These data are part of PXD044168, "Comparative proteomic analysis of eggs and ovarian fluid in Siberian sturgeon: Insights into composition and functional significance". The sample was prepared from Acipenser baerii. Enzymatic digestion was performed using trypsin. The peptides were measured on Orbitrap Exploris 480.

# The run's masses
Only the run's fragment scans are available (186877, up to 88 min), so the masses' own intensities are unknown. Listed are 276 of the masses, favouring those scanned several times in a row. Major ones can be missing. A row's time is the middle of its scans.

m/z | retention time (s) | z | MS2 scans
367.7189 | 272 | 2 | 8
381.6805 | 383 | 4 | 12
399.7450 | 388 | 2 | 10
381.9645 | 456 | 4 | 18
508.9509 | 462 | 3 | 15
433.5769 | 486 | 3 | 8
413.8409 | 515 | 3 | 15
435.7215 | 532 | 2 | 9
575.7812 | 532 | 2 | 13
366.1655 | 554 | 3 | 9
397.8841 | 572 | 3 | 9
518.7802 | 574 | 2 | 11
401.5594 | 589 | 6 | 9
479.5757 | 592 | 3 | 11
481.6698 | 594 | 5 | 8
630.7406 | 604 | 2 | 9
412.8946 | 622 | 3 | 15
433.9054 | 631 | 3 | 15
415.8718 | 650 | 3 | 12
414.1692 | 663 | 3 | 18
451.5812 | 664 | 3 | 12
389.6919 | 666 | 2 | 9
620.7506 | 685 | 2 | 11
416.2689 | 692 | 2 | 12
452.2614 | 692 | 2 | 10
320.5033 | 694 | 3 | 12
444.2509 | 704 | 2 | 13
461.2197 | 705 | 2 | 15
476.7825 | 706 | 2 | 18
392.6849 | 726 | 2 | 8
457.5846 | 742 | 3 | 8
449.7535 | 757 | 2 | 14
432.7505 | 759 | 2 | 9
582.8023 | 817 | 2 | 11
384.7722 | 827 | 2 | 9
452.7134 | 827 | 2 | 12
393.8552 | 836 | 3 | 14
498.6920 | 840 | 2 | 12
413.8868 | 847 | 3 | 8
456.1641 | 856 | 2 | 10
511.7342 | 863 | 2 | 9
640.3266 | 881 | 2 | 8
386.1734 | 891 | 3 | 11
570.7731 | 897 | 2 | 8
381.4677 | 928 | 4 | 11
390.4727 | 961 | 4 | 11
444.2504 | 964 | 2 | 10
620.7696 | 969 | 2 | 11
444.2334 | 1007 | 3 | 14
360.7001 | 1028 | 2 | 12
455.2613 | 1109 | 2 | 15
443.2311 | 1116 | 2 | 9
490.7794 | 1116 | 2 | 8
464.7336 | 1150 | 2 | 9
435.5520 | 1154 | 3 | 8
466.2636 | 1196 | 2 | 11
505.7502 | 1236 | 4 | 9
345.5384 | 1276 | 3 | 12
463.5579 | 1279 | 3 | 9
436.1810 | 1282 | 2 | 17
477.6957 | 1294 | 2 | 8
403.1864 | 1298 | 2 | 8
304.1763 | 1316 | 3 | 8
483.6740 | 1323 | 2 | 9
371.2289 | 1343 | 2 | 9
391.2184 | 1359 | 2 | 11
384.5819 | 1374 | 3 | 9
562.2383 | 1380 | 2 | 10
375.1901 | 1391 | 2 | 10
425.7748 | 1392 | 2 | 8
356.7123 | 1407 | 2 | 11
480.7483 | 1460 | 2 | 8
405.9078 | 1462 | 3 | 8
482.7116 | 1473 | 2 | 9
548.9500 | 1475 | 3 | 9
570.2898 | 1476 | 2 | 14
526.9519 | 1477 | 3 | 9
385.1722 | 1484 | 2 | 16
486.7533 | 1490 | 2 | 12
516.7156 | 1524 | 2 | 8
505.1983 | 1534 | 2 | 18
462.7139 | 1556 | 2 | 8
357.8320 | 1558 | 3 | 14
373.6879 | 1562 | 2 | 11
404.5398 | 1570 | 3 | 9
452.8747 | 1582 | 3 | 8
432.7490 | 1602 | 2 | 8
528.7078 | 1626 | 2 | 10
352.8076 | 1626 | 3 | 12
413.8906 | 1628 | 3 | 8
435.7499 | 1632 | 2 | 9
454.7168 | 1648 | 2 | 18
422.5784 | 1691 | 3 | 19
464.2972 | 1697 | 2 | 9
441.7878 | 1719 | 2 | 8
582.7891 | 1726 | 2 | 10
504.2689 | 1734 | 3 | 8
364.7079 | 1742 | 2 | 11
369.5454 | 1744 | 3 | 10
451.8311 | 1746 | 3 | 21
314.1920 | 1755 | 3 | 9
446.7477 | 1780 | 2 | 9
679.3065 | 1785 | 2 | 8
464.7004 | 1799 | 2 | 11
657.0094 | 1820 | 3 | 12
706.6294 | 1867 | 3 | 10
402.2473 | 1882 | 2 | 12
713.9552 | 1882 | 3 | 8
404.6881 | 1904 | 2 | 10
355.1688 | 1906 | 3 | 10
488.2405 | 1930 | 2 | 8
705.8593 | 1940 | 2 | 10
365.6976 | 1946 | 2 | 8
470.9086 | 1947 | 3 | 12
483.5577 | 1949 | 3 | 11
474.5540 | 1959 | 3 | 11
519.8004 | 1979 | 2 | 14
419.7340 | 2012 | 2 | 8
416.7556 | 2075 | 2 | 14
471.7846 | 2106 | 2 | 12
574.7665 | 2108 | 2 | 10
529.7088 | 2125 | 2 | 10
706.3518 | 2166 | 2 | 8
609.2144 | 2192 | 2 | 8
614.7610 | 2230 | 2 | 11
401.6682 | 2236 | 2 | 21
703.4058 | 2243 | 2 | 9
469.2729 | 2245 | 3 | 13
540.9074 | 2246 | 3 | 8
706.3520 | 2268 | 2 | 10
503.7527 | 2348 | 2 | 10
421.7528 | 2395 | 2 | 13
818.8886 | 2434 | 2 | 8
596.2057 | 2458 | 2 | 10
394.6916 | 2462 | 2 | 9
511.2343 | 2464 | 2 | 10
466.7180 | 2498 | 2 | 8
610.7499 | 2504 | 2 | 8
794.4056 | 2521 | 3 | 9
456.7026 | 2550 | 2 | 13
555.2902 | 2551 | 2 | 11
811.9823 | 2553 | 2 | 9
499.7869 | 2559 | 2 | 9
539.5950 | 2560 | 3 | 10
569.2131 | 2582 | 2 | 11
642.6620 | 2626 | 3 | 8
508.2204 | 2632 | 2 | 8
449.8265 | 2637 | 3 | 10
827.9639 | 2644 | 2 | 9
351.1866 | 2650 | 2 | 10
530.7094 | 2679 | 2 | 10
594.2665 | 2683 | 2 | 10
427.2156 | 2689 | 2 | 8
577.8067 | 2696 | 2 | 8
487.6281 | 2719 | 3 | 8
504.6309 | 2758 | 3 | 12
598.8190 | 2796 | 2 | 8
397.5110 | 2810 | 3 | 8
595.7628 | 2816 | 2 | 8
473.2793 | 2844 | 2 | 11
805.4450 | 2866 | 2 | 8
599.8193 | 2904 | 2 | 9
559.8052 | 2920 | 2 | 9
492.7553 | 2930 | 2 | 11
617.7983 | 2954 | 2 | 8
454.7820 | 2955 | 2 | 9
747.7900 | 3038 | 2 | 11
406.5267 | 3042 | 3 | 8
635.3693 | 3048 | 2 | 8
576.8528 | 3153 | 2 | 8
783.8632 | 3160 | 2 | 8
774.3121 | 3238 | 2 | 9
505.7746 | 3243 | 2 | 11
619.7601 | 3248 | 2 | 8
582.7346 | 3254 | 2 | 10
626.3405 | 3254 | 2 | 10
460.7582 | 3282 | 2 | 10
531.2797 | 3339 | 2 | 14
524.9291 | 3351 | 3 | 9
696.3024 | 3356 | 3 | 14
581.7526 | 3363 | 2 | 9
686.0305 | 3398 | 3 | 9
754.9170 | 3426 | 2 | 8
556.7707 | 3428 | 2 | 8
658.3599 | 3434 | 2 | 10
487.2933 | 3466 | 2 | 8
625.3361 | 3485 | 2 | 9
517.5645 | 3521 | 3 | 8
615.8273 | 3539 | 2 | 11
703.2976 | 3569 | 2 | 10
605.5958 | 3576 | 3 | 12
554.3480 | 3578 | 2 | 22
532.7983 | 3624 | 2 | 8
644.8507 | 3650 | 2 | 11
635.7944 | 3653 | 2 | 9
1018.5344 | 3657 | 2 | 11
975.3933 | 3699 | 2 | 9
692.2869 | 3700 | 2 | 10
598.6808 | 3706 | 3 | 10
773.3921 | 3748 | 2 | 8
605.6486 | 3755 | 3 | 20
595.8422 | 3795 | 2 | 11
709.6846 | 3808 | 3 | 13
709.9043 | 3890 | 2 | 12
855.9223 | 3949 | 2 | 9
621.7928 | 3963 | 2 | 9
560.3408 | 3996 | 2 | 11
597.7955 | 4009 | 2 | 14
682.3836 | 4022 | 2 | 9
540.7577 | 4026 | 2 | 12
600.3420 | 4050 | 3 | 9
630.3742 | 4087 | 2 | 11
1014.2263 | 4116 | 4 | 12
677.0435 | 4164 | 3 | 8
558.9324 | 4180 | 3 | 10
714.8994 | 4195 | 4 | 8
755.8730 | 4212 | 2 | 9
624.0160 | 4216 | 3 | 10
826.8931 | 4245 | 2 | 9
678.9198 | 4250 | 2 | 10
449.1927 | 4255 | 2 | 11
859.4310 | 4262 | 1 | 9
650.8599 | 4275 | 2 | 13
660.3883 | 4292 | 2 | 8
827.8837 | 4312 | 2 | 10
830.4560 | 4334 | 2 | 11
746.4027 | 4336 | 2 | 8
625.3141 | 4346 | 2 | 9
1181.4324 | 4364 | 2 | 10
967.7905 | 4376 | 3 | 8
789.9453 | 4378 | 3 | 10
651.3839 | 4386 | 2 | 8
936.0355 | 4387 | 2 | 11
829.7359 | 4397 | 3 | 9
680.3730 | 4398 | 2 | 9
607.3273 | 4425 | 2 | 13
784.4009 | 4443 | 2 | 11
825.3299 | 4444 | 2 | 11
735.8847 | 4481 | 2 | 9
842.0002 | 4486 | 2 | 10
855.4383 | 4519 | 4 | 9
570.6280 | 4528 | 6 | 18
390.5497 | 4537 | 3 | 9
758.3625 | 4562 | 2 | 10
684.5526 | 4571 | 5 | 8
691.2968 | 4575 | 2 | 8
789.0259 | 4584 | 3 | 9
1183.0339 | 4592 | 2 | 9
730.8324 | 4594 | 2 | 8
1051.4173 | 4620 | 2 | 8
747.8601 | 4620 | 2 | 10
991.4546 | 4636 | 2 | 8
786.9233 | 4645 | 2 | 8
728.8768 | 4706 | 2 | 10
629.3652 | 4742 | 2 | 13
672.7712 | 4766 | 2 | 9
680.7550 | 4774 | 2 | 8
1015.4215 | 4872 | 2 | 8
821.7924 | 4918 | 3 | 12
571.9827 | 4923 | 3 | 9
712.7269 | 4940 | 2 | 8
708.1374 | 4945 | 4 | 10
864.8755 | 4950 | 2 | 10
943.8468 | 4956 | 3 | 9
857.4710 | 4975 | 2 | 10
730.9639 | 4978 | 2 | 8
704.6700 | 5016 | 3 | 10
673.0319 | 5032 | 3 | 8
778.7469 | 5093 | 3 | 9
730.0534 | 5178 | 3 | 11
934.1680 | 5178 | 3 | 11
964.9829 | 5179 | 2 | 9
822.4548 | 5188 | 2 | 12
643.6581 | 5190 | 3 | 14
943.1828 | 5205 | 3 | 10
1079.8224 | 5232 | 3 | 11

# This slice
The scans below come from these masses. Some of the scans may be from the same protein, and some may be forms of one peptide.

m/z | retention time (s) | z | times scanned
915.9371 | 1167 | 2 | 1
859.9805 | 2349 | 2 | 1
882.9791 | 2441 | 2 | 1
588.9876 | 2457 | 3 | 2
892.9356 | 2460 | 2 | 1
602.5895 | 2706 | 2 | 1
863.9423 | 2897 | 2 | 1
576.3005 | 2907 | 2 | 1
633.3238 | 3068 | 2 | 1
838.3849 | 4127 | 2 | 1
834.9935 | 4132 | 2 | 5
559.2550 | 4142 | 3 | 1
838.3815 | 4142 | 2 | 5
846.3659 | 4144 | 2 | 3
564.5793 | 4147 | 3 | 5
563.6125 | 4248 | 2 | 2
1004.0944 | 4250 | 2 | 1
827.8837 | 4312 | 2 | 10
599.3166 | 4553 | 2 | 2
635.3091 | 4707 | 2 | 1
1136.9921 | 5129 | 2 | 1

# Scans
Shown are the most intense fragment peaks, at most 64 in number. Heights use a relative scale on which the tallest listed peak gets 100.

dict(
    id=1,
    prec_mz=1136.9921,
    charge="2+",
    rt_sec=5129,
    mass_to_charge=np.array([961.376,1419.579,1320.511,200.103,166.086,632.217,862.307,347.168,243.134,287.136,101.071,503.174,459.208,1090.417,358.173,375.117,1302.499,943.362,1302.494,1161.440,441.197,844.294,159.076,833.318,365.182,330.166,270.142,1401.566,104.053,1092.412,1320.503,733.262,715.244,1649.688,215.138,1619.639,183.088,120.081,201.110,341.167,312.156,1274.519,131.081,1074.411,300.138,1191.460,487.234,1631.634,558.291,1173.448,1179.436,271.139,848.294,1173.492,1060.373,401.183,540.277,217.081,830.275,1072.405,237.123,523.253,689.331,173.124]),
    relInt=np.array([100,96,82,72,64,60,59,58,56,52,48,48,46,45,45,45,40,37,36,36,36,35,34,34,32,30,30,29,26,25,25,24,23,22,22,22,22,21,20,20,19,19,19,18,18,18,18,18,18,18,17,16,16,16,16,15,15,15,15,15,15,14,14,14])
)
Assignments: 166.086 -> y1, 237.123 -> y2, 365.182 -> y3, 523.253 -> y5, 243.134 -> b2, 330.166 -> b3, 459.208 -> b4, 833.318 -> b7, 961.376 -> b8, 1090.417 -> b9, 1191.460 -> b10, 1320.511 -> b11, 1419.579 -> b12, 312.156 -> b3-18, 441.197 -> b4-18, 943.362 -> b8-18, 1072.405 -> b9-18, 1173.448 -> b10-18, 1302.499 -> b11-18, 1401.566 -> b12-18, 1619.639 -> b14-18, 215.138 -> a2, 131.081 -> internal SA-28, 159.076 -> internal SA, 200.103 -> internal AQ, 217.081 -> internal ES, 271.139 -> internal AQA, 287.136 -> internal SAQ, 358.173 -> internal SAQA, 375.117 -> internal PC[Methylthio]Q, 503.174 -> internal PC[Methylthio]QQ, 632.217 -> internal PC[Methylthio]QQE, 733.262 -> internal PC[Methylthio]QQET, 101.071 -> imm(Q), 104.053 -> imm(M), 120.081 -> imm(F)
Top candidate: IESEPC[Methylthio]QQETEVMSLSAQAF (prob. 0.99)
From: a variant or close relative of Vitellogenin (E1AW13, Acipenser baerii)

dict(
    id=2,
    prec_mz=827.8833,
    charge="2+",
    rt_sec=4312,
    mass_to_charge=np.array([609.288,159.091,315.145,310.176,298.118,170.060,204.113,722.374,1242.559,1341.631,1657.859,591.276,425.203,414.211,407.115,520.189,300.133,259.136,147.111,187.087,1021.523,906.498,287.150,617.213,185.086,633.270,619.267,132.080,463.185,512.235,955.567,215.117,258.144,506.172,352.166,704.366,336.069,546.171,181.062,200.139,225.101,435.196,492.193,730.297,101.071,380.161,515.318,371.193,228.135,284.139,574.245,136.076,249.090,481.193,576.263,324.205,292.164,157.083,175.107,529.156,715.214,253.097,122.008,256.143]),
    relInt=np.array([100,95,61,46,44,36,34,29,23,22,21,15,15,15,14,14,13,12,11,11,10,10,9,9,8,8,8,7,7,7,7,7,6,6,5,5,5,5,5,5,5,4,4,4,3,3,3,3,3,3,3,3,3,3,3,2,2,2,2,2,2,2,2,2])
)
Assignments: 147.111 -> y1, 310.176 -> y2, 425.203 -> y3, 512.235 -> y4, 609.288 -> y5, 722.374 -> y6, 906.498 -> y8, 1021.523 -> y9, 315.145 -> b2, 414.211 -> b3, 292.164 -> y2-18, 591.276 -> y5-18, 704.366 -> y6-18, 298.118 -> b2-17, 287.150 -> a2, 200.139 -> internal QV-28, 228.135 -> internal QV, 336.069 -> internal C[Methylthio]AD, 371.193 -> internal ADAI, 463.185 -> internal PSN[Deamidated]Y, 101.071 -> imm(Q), 136.076 -> imm(Y), 159.091 -> imm(W)
Top candidate: WQVC[Methylthio]ADAILPSN[Deamidated]YK (prob. 0.99)
From: a variant or close relative of Vitellogenin (E1AW13, Acipenser baerii)

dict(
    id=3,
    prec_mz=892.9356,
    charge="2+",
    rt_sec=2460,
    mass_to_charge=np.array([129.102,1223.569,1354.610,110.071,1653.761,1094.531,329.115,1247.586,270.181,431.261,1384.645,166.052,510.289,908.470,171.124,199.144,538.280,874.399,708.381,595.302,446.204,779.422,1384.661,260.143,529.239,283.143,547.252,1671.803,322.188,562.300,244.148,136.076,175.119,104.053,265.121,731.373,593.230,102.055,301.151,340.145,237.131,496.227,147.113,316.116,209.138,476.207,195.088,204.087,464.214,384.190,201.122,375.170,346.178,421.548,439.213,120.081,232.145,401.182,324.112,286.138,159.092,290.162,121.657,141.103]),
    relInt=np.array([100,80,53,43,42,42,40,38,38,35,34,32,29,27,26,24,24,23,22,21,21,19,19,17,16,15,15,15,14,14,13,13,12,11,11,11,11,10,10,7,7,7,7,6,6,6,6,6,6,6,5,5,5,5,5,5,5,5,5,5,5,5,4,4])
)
Assignments: 431.261 -> y4, 562.300 -> y5, 439.213 -> y8^2, 1247.586 -> y12, 1384.645 -> y13, 199.144 -> b2, 270.181 -> b3, 538.280 -> b5, 595.302 -> b6, 708.381 -> b7, 779.422 -> b8, 908.470 -> b9, 1094.531 -> b11, 1223.569 -> b12, 1354.610 -> b13, 1653.761 -> b16, 286.138 -> y3-17, 510.289 -> a5, 195.088 -> internal HG, 260.143 -> internal MK, 316.116 -> internal EAD, 340.145 -> internal AMH, 446.204 -> internal EMKG, 102.055 -> imm(E), 104.053 -> imm(M), 110.071 -> imm(H)
Top candidate: VVAMHGLAEADEMKGNI (prob. 0.99)
From: a variant or close relative of Vitellogenin (E1AW13, Acipenser baerii)

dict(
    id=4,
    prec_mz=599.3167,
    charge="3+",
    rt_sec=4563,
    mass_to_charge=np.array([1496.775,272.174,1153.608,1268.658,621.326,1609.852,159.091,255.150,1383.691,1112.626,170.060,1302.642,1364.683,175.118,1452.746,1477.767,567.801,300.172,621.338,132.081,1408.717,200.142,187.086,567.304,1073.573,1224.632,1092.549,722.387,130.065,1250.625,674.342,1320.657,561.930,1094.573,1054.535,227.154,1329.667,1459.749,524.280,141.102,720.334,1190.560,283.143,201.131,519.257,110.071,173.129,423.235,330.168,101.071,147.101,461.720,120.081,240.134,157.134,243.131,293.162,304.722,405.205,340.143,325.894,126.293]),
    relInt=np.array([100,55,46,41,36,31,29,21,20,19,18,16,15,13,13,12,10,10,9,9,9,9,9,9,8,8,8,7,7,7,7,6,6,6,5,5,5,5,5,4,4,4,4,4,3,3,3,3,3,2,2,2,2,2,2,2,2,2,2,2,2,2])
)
Assignments: no assignments
Top candidate: no peptide assigned

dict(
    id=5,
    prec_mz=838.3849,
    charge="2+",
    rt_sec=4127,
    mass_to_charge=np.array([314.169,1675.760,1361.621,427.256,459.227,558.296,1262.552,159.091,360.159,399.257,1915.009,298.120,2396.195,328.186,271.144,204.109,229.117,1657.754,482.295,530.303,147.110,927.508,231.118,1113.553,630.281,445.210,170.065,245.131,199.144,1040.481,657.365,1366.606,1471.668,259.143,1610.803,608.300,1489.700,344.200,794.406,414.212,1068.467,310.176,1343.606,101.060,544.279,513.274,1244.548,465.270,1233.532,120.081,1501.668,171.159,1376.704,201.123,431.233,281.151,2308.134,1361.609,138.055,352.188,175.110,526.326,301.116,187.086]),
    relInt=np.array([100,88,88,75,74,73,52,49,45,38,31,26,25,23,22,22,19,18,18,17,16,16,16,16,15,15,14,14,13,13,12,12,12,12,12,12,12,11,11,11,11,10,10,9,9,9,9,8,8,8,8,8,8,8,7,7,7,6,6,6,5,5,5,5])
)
Against scan 2, the neutral mass is about 21.00 Da heavier. Recurring here: scan 2's b3, y1 and y2.
Assignments: 147.110 -> y1, 310.176 -> y2, 608.300 -> y5, 1113.553 -> y10, 1262.552 -> y11, 1361.621 -> y12, 1489.700 -> y13, 414.212 -> b3, 1068.467 -> b9, 1366.606 -> b12, 1244.548 -> y11-18, 1343.606 -> y12-18, 1471.668 -> y13-18, 298.120 -> b2-17, 1675.760 -> precursor, 159.091 -> imm(W)
Top candidate: WQVC[Methylthio]ADAILPSNYK with a sodium ion in place of a proton (+21.982 Da) (unlocalised) (prob. 0.90)
From: a variant or close relative of Vitellogenin (E1AW13, Acipenser baerii)

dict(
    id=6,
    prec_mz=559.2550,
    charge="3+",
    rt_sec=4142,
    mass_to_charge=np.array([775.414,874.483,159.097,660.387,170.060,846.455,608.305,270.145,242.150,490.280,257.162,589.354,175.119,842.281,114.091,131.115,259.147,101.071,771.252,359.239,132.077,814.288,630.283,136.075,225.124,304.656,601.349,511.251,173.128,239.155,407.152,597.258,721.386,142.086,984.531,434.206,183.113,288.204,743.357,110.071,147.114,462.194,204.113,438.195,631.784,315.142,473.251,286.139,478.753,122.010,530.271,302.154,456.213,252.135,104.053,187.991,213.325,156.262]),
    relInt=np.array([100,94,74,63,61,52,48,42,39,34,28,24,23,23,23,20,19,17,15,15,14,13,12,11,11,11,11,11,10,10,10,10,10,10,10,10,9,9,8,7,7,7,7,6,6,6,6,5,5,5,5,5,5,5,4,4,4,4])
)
Assignments: 147.114 -> y1, 511.251 -> y4, 608.305 -> y5, 304.656 -> y5^2, 721.386 -> y6, 631.784 -> y11^2, 315.142 -> b2, 771.252 -> b6, 842.281 -> b7, 101.071 -> imm(Q), 136.075 -> imm(Y)
Top candidate: WQVC[Methylthio]ADAILPSNYK with a sodium ion in place of a proton (+21.982 Da); the site is not settled (prob. 0.40)
From: a variant or close relative of Vitellogenin (E1AW13, Acipenser baerii), if the peptide is right

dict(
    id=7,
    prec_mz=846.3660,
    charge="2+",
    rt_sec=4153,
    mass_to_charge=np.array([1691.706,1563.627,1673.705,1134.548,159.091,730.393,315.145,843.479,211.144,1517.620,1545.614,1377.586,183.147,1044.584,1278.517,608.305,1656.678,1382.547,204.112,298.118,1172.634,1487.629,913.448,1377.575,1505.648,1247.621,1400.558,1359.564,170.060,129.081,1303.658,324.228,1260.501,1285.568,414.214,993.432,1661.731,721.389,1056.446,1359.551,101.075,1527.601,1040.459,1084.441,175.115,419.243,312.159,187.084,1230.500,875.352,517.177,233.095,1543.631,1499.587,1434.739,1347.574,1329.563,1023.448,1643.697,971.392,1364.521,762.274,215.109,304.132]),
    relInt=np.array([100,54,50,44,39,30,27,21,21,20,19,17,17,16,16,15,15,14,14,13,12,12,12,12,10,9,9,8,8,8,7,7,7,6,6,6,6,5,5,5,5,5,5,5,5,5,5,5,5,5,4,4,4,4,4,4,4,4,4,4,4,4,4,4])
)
Against scan 5, this peptide measures about 15.96 Da heavier. Shared peaks include scan 5's b3 and y5. Moved by the same mass: that scan's b12 to 1382.547, y11 to 1278.517, y12 to 1377.586, y13 to 1505.648.
Assignments: 608.305 -> y5, 721.389 -> y6, 1278.517 -> y11, 1377.586 -> y12, 1505.648 -> y13, 315.145 -> b2, 414.214 -> b3, 1382.547 -> b12, 1545.614 -> b13, 1260.501 -> y11-18, 1359.564 -> y12-18, 1487.629 -> y13-18, 298.118 -> b2-17, 1527.601 -> b13-18, 1517.620 -> a13, 324.228 -> internal ILP, 159.091 -> imm(W)
Top candidate: WQVC[Methylthio]ADAILPSNYK plus a calcium ion in place of two protons (+37.947 Da), site not determined (prob. 0.90)
From: a variant or close relative of Vitellogenin (E1AW13, Acipenser baerii)

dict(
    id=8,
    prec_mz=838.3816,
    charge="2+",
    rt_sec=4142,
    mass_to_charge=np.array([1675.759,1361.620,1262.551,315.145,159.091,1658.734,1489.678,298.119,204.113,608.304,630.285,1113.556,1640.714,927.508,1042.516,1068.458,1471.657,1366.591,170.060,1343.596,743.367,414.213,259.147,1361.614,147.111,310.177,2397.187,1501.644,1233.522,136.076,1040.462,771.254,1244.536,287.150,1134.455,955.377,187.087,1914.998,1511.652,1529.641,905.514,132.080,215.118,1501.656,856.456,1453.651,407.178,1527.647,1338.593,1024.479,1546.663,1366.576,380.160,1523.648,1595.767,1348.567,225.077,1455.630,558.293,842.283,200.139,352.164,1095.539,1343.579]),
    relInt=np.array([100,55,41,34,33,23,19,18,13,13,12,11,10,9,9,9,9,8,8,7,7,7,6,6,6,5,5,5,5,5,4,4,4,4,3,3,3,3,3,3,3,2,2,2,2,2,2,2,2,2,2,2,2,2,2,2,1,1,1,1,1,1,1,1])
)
Same precursor as scan 5 and at about the same time. Shared peaks include that scan's b12, y1, y2, y5, y10, y11, y12 and y13.
Assignments: 147.111 -> y1, 310.177 -> y2, 608.304 -> y5, 905.514 -> y8, 1042.516 -> y9, 1113.556 -> y10, 1262.551 -> y11, 1361.620 -> y12, 1489.678 -> y13, 315.145 -> b2, 414.213 -> b3, 771.254 -> b6, 955.377 -> b8, 1068.458 -> b9, 1366.591 -> b12, 1529.641 -> b13, 1095.539 -> y10-18, 1244.536 -> y11-18, 1343.596 -> y12-18, 1471.657 -> y13-18, 298.119 -> b2-17, 1348.567 -> b12-18, 1511.652 -> b13-18, 287.150 -> a2, 1040.462 -> a9, 1338.593 -> a12, 1501.656 -> a13, 1675.759 -> precursor, 136.076 -> imm(Y), 159.091 -> imm(W)
Top candidate: WQVC[Methylthio]ADAILPSNYK + a sodium ion in place of a proton (+21.982 Da) (site open) (prob. 0.90)
From: a variant or close relative of Vitellogenin (E1AW13, Acipenser baerii)

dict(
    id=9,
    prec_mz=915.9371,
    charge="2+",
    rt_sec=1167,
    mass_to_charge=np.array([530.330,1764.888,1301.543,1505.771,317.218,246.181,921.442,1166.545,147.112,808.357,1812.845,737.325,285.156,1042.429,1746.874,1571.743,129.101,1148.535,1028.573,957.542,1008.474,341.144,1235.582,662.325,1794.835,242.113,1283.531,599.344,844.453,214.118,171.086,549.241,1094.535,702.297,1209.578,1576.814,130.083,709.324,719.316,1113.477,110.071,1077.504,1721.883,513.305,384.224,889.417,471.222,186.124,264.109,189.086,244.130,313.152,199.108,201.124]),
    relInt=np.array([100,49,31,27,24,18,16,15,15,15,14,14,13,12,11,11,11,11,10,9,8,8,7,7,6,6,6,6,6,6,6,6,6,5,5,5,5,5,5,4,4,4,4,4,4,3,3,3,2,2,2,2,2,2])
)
Assignments: 147.112 -> y1, 246.181 -> y2, 317.218 -> y3, 530.330 -> y5, 1571.743 -> y15, 189.086 -> b2, 737.325 -> b7, 808.357 -> b8, 921.442 -> b9, 1008.474 -> b10, 1301.543 -> b13, 129.101 -> y1-18, 513.305 -> y5-17, 242.113 -> b3-18, 719.316 -> b7-18, 1283.531 -> b13-18, 709.324 -> a7, 186.124 -> internal NV-28, 201.124 -> internal LS, 214.118 -> internal NV, 285.156 -> internal NVA, 341.144 -> internal PEN, 384.224 -> internal NVAV, 549.241 -> internal PENHA, 662.325 -> internal PENHAL, 110.071 -> imm(H)
Top candidate: STAPENHALSAAC[Trioxidation]NVAVK (prob. 0.85)
From: a variant or close relative of Vitellogenin (E1AW13, Acipenser baerii)

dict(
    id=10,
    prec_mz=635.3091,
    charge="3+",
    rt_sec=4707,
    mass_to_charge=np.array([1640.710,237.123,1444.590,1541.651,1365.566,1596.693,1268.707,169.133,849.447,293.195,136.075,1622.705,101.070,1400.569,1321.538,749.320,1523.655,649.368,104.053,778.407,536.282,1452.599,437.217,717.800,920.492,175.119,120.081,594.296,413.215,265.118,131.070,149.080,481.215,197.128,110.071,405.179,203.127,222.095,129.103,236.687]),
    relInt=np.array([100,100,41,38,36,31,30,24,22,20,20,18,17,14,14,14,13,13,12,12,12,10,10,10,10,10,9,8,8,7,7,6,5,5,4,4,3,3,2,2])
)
Assignments: 175.119 -> y1, 437.217 -> y3, 536.282 -> y4, 649.368 -> y5, 778.407 -> y6, 849.447 -> y7, 920.492 -> y8, 481.215 -> b4, 594.296 -> b5, 101.070 -> imm(Q), 104.053 -> imm(M), 110.071 -> imm(H), 120.081 -> imm(F)
Top candidate: TNHQIMQMAAELVFDR (prob. 0.99)
From: a variant or close relative of Vitellogenin (E1AW13, Acipenser baerii)

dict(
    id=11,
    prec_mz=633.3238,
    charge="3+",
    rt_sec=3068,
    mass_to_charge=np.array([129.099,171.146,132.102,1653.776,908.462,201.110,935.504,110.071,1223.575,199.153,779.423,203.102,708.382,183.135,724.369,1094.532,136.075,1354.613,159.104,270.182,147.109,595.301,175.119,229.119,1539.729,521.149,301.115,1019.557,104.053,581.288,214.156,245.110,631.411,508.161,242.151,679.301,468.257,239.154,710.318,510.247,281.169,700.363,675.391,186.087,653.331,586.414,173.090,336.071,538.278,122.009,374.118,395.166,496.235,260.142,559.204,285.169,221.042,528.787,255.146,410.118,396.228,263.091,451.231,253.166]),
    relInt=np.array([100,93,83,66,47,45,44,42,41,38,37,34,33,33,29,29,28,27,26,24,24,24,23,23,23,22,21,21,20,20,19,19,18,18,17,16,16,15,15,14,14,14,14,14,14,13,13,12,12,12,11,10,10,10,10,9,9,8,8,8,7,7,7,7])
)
Compared with scan 3, the neutral mass is about 113.09 Da heavier. Shared peaks include scan 3's b6, b7, b8, b9, b11, b12, b13 and b16. Moved by the same mass: that scan's y5 to 675.391 (y6 here).
Assignments: 132.102 -> y1, 675.391 -> y6, 270.182 -> b3, 538.278 -> b5, 595.301 -> b6, 708.382 -> b7, 779.423 -> b8, 908.462 -> b9, 1094.532 -> b11, 1223.575 -> b12, 1354.613 -> b13, 1539.729 -> b15, 1653.776 -> b16, 451.231 -> y8-18^2, 242.151 -> internal GLA, 104.053 -> imm(M), 110.071 -> imm(H)
Top candidate: VVAMHGLAEADEMKGNIL (prob. 0.99)
From: a variant or close relative of Vitellogenin (E1AW13, Acipenser baerii)

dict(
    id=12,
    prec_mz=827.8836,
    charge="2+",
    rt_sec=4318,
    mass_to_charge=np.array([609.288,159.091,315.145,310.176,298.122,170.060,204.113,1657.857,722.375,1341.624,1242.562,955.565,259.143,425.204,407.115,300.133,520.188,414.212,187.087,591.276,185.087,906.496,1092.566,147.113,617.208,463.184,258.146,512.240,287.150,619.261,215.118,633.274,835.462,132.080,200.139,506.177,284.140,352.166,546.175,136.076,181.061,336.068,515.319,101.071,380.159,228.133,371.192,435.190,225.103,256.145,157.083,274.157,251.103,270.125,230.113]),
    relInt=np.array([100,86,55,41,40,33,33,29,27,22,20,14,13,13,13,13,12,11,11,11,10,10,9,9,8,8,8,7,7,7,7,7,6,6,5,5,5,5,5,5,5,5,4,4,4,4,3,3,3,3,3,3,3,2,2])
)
The same precursor as scan 2 and at about the same time. Shared peaks include that scan's b3, y1, y2, y3, y4, y5, y6 and y8.
Assignments: 147.113 -> y1, 310.176 -> y2, 425.204 -> y3, 512.240 -> y4, 609.288 -> y5, 722.375 -> y6, 835.462 -> y7, 906.496 -> y8, 1092.566 -> y10, 315.145 -> b2, 414.212 -> b3, 591.276 -> y5-18, 298.122 -> b2-17, 287.150 -> a2, 200.139 -> internal QV-28, 228.133 -> internal QV, 336.068 -> internal C[Methylthio]AD, 371.192 -> internal ADAI, 463.184 -> internal PSN[Deamidated]Y, 101.071 -> imm(Q), 136.076 -> imm(Y), 159.091 -> imm(W)
Top candidate: WQVC[Methylthio]ADAILPSN[Deamidated]YK (prob. 0.99)
From: a variant or close relative of Vitellogenin (E1AW13, Acipenser baerii)

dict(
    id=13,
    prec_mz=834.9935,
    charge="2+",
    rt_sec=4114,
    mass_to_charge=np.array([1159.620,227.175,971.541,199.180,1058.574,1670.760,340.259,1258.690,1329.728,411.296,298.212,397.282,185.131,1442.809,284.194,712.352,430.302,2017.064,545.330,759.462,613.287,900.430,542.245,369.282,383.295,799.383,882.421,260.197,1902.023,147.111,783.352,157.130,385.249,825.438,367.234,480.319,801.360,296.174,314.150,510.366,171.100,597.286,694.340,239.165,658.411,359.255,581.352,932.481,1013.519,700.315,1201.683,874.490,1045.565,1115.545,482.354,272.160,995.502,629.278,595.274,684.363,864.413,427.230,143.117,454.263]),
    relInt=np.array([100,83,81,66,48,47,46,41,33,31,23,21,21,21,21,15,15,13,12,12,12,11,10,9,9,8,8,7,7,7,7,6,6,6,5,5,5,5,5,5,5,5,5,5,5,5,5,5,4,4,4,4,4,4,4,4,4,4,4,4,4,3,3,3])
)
Assignments: 147.111 -> y1, 260.197 -> y2, 430.302 -> y4, 545.330 -> y5, 658.411 -> y6, 759.462 -> y7, 874.490 -> y8, 971.541 -> y9, 1058.574 -> y10, 1159.620 -> y11, 1258.690 -> y12, 1329.728 -> y13, 1442.809 -> y14, 227.175 -> b2, 340.259 -> b3, 411.296 -> b4, 510.366 -> b5, 199.180 -> a2, 272.160 -> internal AVT, 298.212 -> internal ILA, 397.282 -> internal ILAV, 542.245 -> internal PN[Deamidated]TID, 613.287 -> internal PN[Deamidated]TIDA
Top candidate: IILAVTSPN[Deamidated]TIDAVIK (prob. 0.99)
From: a variant or close relative of Vitellogenin (E1AW13, Acipenser baerii)

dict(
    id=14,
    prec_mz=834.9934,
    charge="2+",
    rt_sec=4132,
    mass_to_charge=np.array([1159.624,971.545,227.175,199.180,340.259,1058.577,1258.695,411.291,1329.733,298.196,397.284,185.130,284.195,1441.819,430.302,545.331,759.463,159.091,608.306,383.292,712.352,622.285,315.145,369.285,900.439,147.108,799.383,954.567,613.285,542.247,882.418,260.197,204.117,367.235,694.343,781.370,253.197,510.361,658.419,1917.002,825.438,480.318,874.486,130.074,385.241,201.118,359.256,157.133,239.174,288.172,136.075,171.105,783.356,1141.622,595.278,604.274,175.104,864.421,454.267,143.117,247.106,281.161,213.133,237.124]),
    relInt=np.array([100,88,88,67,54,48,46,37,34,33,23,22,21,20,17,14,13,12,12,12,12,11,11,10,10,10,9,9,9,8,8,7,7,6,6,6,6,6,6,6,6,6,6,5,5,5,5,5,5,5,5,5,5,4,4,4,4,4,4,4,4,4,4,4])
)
The same precursor as scan 13 and at about the same time. Shared peaks include scan 13's y6, y7, y8, y9, y10, y11, y12 and y13.
Assignments: 260.197 -> y2, 430.302 -> y4, 545.331 -> y5, 658.419 -> y6, 759.463 -> y7, 874.486 -> y8, 971.545 -> y9, 1058.577 -> y10, 1159.624 -> y11, 1258.695 -> y12, 1329.733 -> y13, 227.175 -> b2, 340.259 -> b3, 411.291 -> b4, 510.361 -> b5, 1141.622 -> y11-18, 199.180 -> a2, 157.133 -> internal LA-28, 185.130 -> internal LA, 397.284 -> internal ILAV, 542.247 -> internal PN[Deamidated]TID, 613.285 -> internal PN[Deamidated]TIDA
Top candidate: IILAVTSPN[Deamidated]TIDAVIK (prob. 0.99)
From: a variant or close relative of Vitellogenin (E1AW13, Acipenser baerii)

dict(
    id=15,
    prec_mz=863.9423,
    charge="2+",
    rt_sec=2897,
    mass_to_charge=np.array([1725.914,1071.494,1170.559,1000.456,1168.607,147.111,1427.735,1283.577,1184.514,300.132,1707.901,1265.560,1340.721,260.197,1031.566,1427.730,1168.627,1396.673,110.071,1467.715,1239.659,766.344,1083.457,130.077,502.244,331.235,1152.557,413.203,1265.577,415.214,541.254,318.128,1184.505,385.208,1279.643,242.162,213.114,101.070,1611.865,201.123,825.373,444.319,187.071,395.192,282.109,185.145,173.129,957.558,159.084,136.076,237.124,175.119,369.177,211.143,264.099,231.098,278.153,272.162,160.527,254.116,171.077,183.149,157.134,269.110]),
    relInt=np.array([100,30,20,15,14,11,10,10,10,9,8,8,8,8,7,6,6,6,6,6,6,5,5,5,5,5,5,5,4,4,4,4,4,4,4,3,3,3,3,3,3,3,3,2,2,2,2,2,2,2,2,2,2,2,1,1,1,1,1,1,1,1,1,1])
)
Assignments: 147.111 -> y1, 260.197 -> y2, 331.235 -> y3, 444.319 -> y4, 1031.566 -> y9, 1168.627 -> y10, 1239.659 -> y11, 1340.721 -> y12, 1427.735 -> y13, 1611.865 -> y15, 187.071 -> b2, 825.373 -> b8, 1083.457 -> b10, 1184.505 -> b11, 1283.577 -> b12, 1396.673 -> b13, 1467.715 -> b14, 369.177 -> b4-18, 541.254 -> b6-18, 1265.560 -> b12-18, 272.162 -> a3, 110.071 -> imm(H)
Top candidate: DAISTAHEEETVLALK (prob. 0.99)
From: a variant or close relative of Vitellogenin (E1AW13, Acipenser baerii)

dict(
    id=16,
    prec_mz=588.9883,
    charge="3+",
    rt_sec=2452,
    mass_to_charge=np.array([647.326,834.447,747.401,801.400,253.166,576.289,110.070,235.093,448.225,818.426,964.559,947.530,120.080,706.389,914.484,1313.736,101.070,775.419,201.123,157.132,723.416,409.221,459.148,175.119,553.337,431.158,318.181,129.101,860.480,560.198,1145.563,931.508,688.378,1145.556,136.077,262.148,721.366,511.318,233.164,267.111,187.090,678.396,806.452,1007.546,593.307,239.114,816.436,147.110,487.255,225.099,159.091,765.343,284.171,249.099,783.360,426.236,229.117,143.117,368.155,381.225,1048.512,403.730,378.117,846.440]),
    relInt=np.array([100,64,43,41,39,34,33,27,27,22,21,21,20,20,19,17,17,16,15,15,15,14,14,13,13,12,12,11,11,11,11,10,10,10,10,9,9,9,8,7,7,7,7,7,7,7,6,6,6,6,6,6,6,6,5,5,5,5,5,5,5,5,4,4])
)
Assignments: 175.119 -> y1, 262.148 -> y2, 448.225 -> y3, 576.289 -> y4, 647.326 -> y5, 818.426 -> y6, 931.508 -> y7, 747.401 -> y12^2, 409.221 -> b4, 593.307 -> b6, 706.389 -> b7, 834.447 -> b8, 947.530 -> b9, 801.400 -> y6-17, 914.484 -> y7-17, 688.378 -> b7-18, 816.436 -> b8-18, 157.132 -> a2, 381.225 -> a4, 678.396 -> a7, 806.452 -> a8, 201.123 -> internal SL, 225.099 -> internal SH, 426.236 -> internal PSLQ, 101.070 -> imm(Q), 110.070 -> imm(H), 159.091 -> imm(W)
Top candidate: LASHPSLQIK[Carbamyl]AQWSR (prob. 0.90)
From: a variant or close relative of Vitellogenin (E1AW13, Acipenser baerii)

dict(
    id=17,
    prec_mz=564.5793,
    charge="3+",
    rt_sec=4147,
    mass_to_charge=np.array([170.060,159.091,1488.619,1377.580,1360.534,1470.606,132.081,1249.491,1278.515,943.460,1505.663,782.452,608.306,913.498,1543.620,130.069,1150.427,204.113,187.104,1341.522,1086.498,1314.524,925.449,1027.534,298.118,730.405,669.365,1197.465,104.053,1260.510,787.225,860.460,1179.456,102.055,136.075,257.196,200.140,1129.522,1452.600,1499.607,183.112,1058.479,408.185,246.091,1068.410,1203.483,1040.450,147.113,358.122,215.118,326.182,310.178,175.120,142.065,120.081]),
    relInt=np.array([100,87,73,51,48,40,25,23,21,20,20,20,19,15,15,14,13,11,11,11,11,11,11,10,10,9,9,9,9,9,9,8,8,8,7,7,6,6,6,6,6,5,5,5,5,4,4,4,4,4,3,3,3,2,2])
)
Same neutral mass as scan 7, at another charge and at about the same time. Shared peaks include that scan's y5, y11, y12 and y13.
Assignments: 147.113 -> y1, 310.178 -> y2, 608.306 -> y5, 1058.479 -> y9, 1129.522 -> y10, 1278.515 -> y11, 1377.580 -> y12, 1505.663 -> y13, 787.225 -> b6, 1260.510 -> y11-18, 1360.534 -> y12-17, 1488.619 -> y13-17, 298.118 -> b2-17, 136.075 -> imm(Y), 159.091 -> imm(W)
Top candidate: WQVC[Methylthio]ADAILPSNYK, carrying a calcium ion in place of two protons (+37.947 Da) at an undetermined site (prob. 0.90)
From: a variant or close relative of Vitellogenin (E1AW13, Acipenser baerii)

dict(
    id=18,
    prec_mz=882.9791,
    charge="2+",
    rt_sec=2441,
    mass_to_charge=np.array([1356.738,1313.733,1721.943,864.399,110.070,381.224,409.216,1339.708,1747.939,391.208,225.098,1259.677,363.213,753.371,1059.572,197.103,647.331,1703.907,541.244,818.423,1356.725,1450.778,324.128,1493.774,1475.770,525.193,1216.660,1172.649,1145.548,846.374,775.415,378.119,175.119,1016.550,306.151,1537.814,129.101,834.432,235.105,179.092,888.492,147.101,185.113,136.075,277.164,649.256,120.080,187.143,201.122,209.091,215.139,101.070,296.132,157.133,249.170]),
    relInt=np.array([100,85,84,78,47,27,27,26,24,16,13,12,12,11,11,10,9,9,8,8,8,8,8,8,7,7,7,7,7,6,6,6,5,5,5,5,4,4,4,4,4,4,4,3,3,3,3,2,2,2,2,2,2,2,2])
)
The same neutral mass as scan 16, at another charge and at about the same time. The peaks in common include scan 16's b4, b8, y1, y5 and y6.
Assignments: 175.119 -> y1, 647.331 -> y5, 818.423 -> y6, 1059.572 -> y8, 1172.649 -> y9, 1259.677 -> y10, 1356.738 -> y11, 1493.774 -> y12, 409.216 -> b4, 834.432 -> b8, 1339.708 -> y11-17, 1475.770 -> y12-18, 391.208 -> b4-18, 157.133 -> a2, 381.224 -> a4, 296.132 -> internal ASH, 101.070 -> imm(Q), 110.070 -> imm(H)
Top candidate: LASHPSLQIK[Carbamyl]AQWSR (prob. 0.80)
From: a variant or close relative of Vitellogenin (E1AW13, Acipenser baerii), if the peptide is right

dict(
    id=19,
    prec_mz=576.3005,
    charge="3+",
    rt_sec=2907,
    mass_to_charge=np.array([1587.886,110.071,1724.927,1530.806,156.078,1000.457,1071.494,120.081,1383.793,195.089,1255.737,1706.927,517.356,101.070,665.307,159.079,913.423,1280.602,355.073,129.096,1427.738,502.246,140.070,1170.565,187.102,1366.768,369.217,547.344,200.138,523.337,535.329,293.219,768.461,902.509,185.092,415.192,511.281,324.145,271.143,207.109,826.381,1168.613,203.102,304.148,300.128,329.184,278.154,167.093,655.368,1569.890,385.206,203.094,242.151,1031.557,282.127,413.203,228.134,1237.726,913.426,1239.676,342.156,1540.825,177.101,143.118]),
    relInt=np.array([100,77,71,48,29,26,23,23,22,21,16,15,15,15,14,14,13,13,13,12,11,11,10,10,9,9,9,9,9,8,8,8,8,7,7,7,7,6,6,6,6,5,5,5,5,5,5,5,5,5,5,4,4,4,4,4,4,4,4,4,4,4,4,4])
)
Same neutral mass as scan 15, at another charge and at about the same time. Shared peaks include that scan's y9, y10, y11 and y13.
Assignments: 902.509 -> y8, 1031.557 -> y9, 1168.613 -> y10, 1239.676 -> y11, 1427.738 -> y13, 1540.825 -> y14, 159.079 -> a2, 110.071 -> imm(H)
Top candidate: DAISTAHEEETVLALK (prob. 0.55)
From: a variant or close relative of Vitellogenin (E1AW13, Acipenser baerii), if the peptide is right

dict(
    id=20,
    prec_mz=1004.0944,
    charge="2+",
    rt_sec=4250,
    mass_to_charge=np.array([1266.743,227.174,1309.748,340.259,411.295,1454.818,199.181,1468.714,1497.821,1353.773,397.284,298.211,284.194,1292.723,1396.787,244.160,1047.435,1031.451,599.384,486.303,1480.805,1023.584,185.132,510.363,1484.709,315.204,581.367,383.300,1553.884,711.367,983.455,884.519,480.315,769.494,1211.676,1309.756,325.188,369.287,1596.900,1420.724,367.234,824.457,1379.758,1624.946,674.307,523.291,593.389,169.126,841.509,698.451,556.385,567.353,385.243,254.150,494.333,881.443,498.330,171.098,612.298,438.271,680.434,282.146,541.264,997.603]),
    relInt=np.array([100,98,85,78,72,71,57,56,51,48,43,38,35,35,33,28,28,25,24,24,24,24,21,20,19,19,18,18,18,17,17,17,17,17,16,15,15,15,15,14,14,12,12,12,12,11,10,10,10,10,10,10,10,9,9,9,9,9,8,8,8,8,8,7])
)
Relative to scan 13, this peptide measures about 338.20 Da heavier. Shared peaks include that scan's b2, b3, b4 and b5. Shifted by that mass: that scan's y10 to 1396.787 (y13 here), y11 to 1497.821 (y14 here), y12 to 1596.900 (y15 here).
Assignments: 315.204 -> y3, 486.303 -> y4, 599.384 -> y5, 769.494 -> y7, 884.519 -> y8, 997.603 -> y9, 1396.787 -> y13, 1497.821 -> y14, 1596.900 -> y15, 227.174 -> b2, 340.259 -> b3, 411.295 -> b4, 510.363 -> b5, 698.451 -> b7, 1309.748 -> b13, 1379.758 -> y13-17, 1480.805 -> y14-17, 680.434 -> b7-18, 1292.723 -> b13-17, 199.181 -> a2, 383.300 -> a4, 298.211 -> internal ILA, 385.243 -> internal LAVT, 541.264 -> internal PNTID, 612.298 -> internal PNTIDA
Top candidate: IILAVTSPNTIDAVIK[Carbamyl]APK (prob. 0.90)
From: a variant or close relative of Vitellogenin (E1AW13, Acipenser baerii)

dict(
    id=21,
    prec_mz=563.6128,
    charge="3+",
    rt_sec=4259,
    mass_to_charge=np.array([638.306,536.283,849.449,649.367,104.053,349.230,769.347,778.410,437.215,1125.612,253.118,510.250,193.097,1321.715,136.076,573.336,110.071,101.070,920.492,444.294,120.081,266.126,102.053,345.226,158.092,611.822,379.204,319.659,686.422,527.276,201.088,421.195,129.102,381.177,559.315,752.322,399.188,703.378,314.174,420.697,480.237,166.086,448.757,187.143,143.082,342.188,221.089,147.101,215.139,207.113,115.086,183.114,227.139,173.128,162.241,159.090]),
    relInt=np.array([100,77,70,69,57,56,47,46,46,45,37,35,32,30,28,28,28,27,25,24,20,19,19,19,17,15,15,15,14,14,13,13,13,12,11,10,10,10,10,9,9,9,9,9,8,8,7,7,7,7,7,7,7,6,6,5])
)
Relative to scan 10, the neutral mass is about 215.09 Da lighter. Recurring here: that scan's y3, y4, y5, y6, y7 and y8. Shifted by that mass: scan 10's b4 to 266.126 (b2 here), b5 to 379.204 (b3 here).
Assignments: 437.215 -> y3, 536.283 -> y4, 649.367 -> y5, 778.410 -> y6, 849.449 -> y7, 920.492 -> y8, 266.126 -> b2, 379.204 -> b3, 510.250 -> b4, 638.306 -> b5, 319.659 -> b5^2, 769.347 -> b6, 420.697 -> b7^2, 158.092 -> y1-17, 752.322 -> b6-17, 115.086 -> internal AA-28, 143.082 -> internal AA, 201.088 -> internal AE, 314.174 -> internal AEL, 101.070 -> imm(Q), 104.053 -> imm(M), 110.071 -> imm(H), 120.081 -> imm(F)
Top candidate: HQIMQMAAELVFDR (prob. 0.99)
From: a variant or close relative of Vitellogenin (E1AW13, Acipenser baerii)

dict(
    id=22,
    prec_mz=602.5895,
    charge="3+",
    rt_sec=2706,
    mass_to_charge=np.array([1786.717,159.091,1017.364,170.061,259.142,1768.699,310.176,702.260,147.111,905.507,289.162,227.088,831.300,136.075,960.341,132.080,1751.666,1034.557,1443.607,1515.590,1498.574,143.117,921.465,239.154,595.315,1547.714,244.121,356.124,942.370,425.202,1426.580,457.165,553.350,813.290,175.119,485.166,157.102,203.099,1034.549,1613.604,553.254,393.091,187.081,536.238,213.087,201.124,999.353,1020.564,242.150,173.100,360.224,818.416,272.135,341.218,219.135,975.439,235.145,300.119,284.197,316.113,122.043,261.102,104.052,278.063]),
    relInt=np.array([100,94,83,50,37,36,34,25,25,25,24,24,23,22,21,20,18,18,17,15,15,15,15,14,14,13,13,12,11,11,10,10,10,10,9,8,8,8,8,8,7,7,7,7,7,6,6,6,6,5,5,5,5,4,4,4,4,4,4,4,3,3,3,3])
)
Assignments: 147.111 -> y1, 310.176 -> y2, 425.202 -> y3, 553.254 -> y4, 702.260 -> y5, 831.300 -> y6, 960.341 -> y7, 1017.364 -> y8, 975.439 -> b8, 536.238 -> y4-17, 813.290 -> y6-18, 999.353 -> y8-18, 316.113 -> internal GEE, 393.091 -> internal C[Methylthio]QD, 104.052 -> imm(M), 136.075 -> imm(Y), 159.091 -> imm(W)
Top candidate: MAIMRWGEEC[Methylthio]QDYK (prob. 0.99)
From: a variant or close relative of Vitellogenin (E1AW13, Acipenser baerii)

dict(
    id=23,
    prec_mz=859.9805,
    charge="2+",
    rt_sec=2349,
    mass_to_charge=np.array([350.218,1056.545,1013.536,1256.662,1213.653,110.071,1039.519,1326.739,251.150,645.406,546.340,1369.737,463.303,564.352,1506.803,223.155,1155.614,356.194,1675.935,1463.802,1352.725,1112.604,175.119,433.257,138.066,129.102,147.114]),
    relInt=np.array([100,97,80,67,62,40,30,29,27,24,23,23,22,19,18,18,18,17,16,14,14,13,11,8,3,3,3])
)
Assignments: 175.119 -> y1, 1056.545 -> y8, 1155.614 -> y9, 1256.662 -> y10, 1369.737 -> y11, 1506.803 -> y12, 350.218 -> b3, 463.303 -> b4, 564.352 -> b5, 1039.519 -> y8-17, 1352.725 -> y11-17, 546.340 -> b5-18, 645.406 -> b6-18, 223.155 -> internal HI-28, 251.150 -> internal HI, 110.071 -> imm(H)
Top candidate: LVHITVPEQELK[Carbamyl]NR (prob. 0.35)
From: a variant or close relative of Vitellogenin (E1AW13, Acipenser baerii), if the peptide is right

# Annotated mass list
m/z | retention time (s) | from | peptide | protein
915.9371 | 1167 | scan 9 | STAPENHALSAAC[Trioxidation]NVAVK | a variant or close relative of Vitellogenin (E1AW13)
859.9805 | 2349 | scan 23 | LVHITVPEQELK[Carbamyl]NR (only a guess) | a variant or close relative of Vitellogenin (E1AW13), if the peptide is right
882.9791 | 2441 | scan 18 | LASHPSLQIK[Carbamyl]AQWSR (uncertain) | a variant or close relative of Vitellogenin (E1AW13), if the peptide is right
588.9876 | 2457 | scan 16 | LASHPSLQIK[Carbamyl]AQWSR | a variant or close relative of Vitellogenin (E1AW13)
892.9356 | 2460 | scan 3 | VVAMHGLAEADEMKGNI | a variant or close relative of Vitellogenin (E1AW13)
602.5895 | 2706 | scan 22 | MAIMRWGEEC[Methylthio]QDYK | a variant or close relative of Vitellogenin (E1AW13)
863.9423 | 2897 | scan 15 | DAISTAHEEETVLALK | a variant or close relative of Vitellogenin (E1AW13)
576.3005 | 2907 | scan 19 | DAISTAHEEETVLALK (uncertain) | a variant or close relative of Vitellogenin (E1AW13), if the peptide is right
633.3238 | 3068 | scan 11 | VVAMHGLAEADEMKGNIL | a variant or close relative of Vitellogenin (E1AW13)
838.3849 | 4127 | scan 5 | WQVC[Methylthio]ADAILPSNYK plus a sodium ion in place of a proton (+21.982 Da), site not determined | a variant or close relative of Vitellogenin (E1AW13)
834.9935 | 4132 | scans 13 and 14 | IILAVTSPN[Deamidated]TIDAVIK | a variant or close relative of Vitellogenin (E1AW13)
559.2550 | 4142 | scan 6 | WQVC[Methylthio]ADAILPSNYK + a sodium ion in place of a proton (+21.982 Da) (site open) (only a guess) | a variant or close relative of Vitellogenin (E1AW13), if the peptide is right
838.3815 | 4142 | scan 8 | WQVC[Methylthio]ADAILPSNYK, carrying a sodium ion in place of a proton (+21.982 Da) at an undetermined site | a variant or close relative of Vitellogenin (E1AW13)
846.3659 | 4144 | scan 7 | WQVC[Methylthio]ADAILPSNYK with a calcium ion in place of two protons (+37.947 Da) (unlocalised) | a variant or close relative of Vitellogenin (E1AW13)
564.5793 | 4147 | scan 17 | WQVC[Methylthio]ADAILPSNYK with a calcium ion in place of two protons (+37.947 Da); the site is not settled | a variant or close relative of Vitellogenin (E1AW13)
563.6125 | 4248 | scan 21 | HQIMQMAAELVFDR | a variant or close relative of Vitellogenin (E1AW13)
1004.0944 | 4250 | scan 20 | IILAVTSPNTIDAVIK[Carbamyl]APK | a variant or close relative of Vitellogenin (E1AW13)
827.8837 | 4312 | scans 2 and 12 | WQVC[Methylthio]ADAILPSN[Deamidated]YK | a variant or close relative of Vitellogenin (E1AW13)
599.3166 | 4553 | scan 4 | not assigned | -
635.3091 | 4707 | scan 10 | TNHQIMQMAAELVFDR | a variant or close relative of Vitellogenin (E1AW13)
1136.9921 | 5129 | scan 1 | IESEPC[Methylthio]QQETEVMSLSAQAF | a variant or close relative of Vitellogenin (E1AW13)

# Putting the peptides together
- Scans 1, 2, 3, 5, 7, 8, 9, 10, 11, 12, 13, 14, 15, 16, 17, 20, 21 and 22: 12 peptides of Vitellogenin (E1AW13, Acipenser baerii) or of its close relatives. Scans 6, 18, 19 and 23 may belong here too.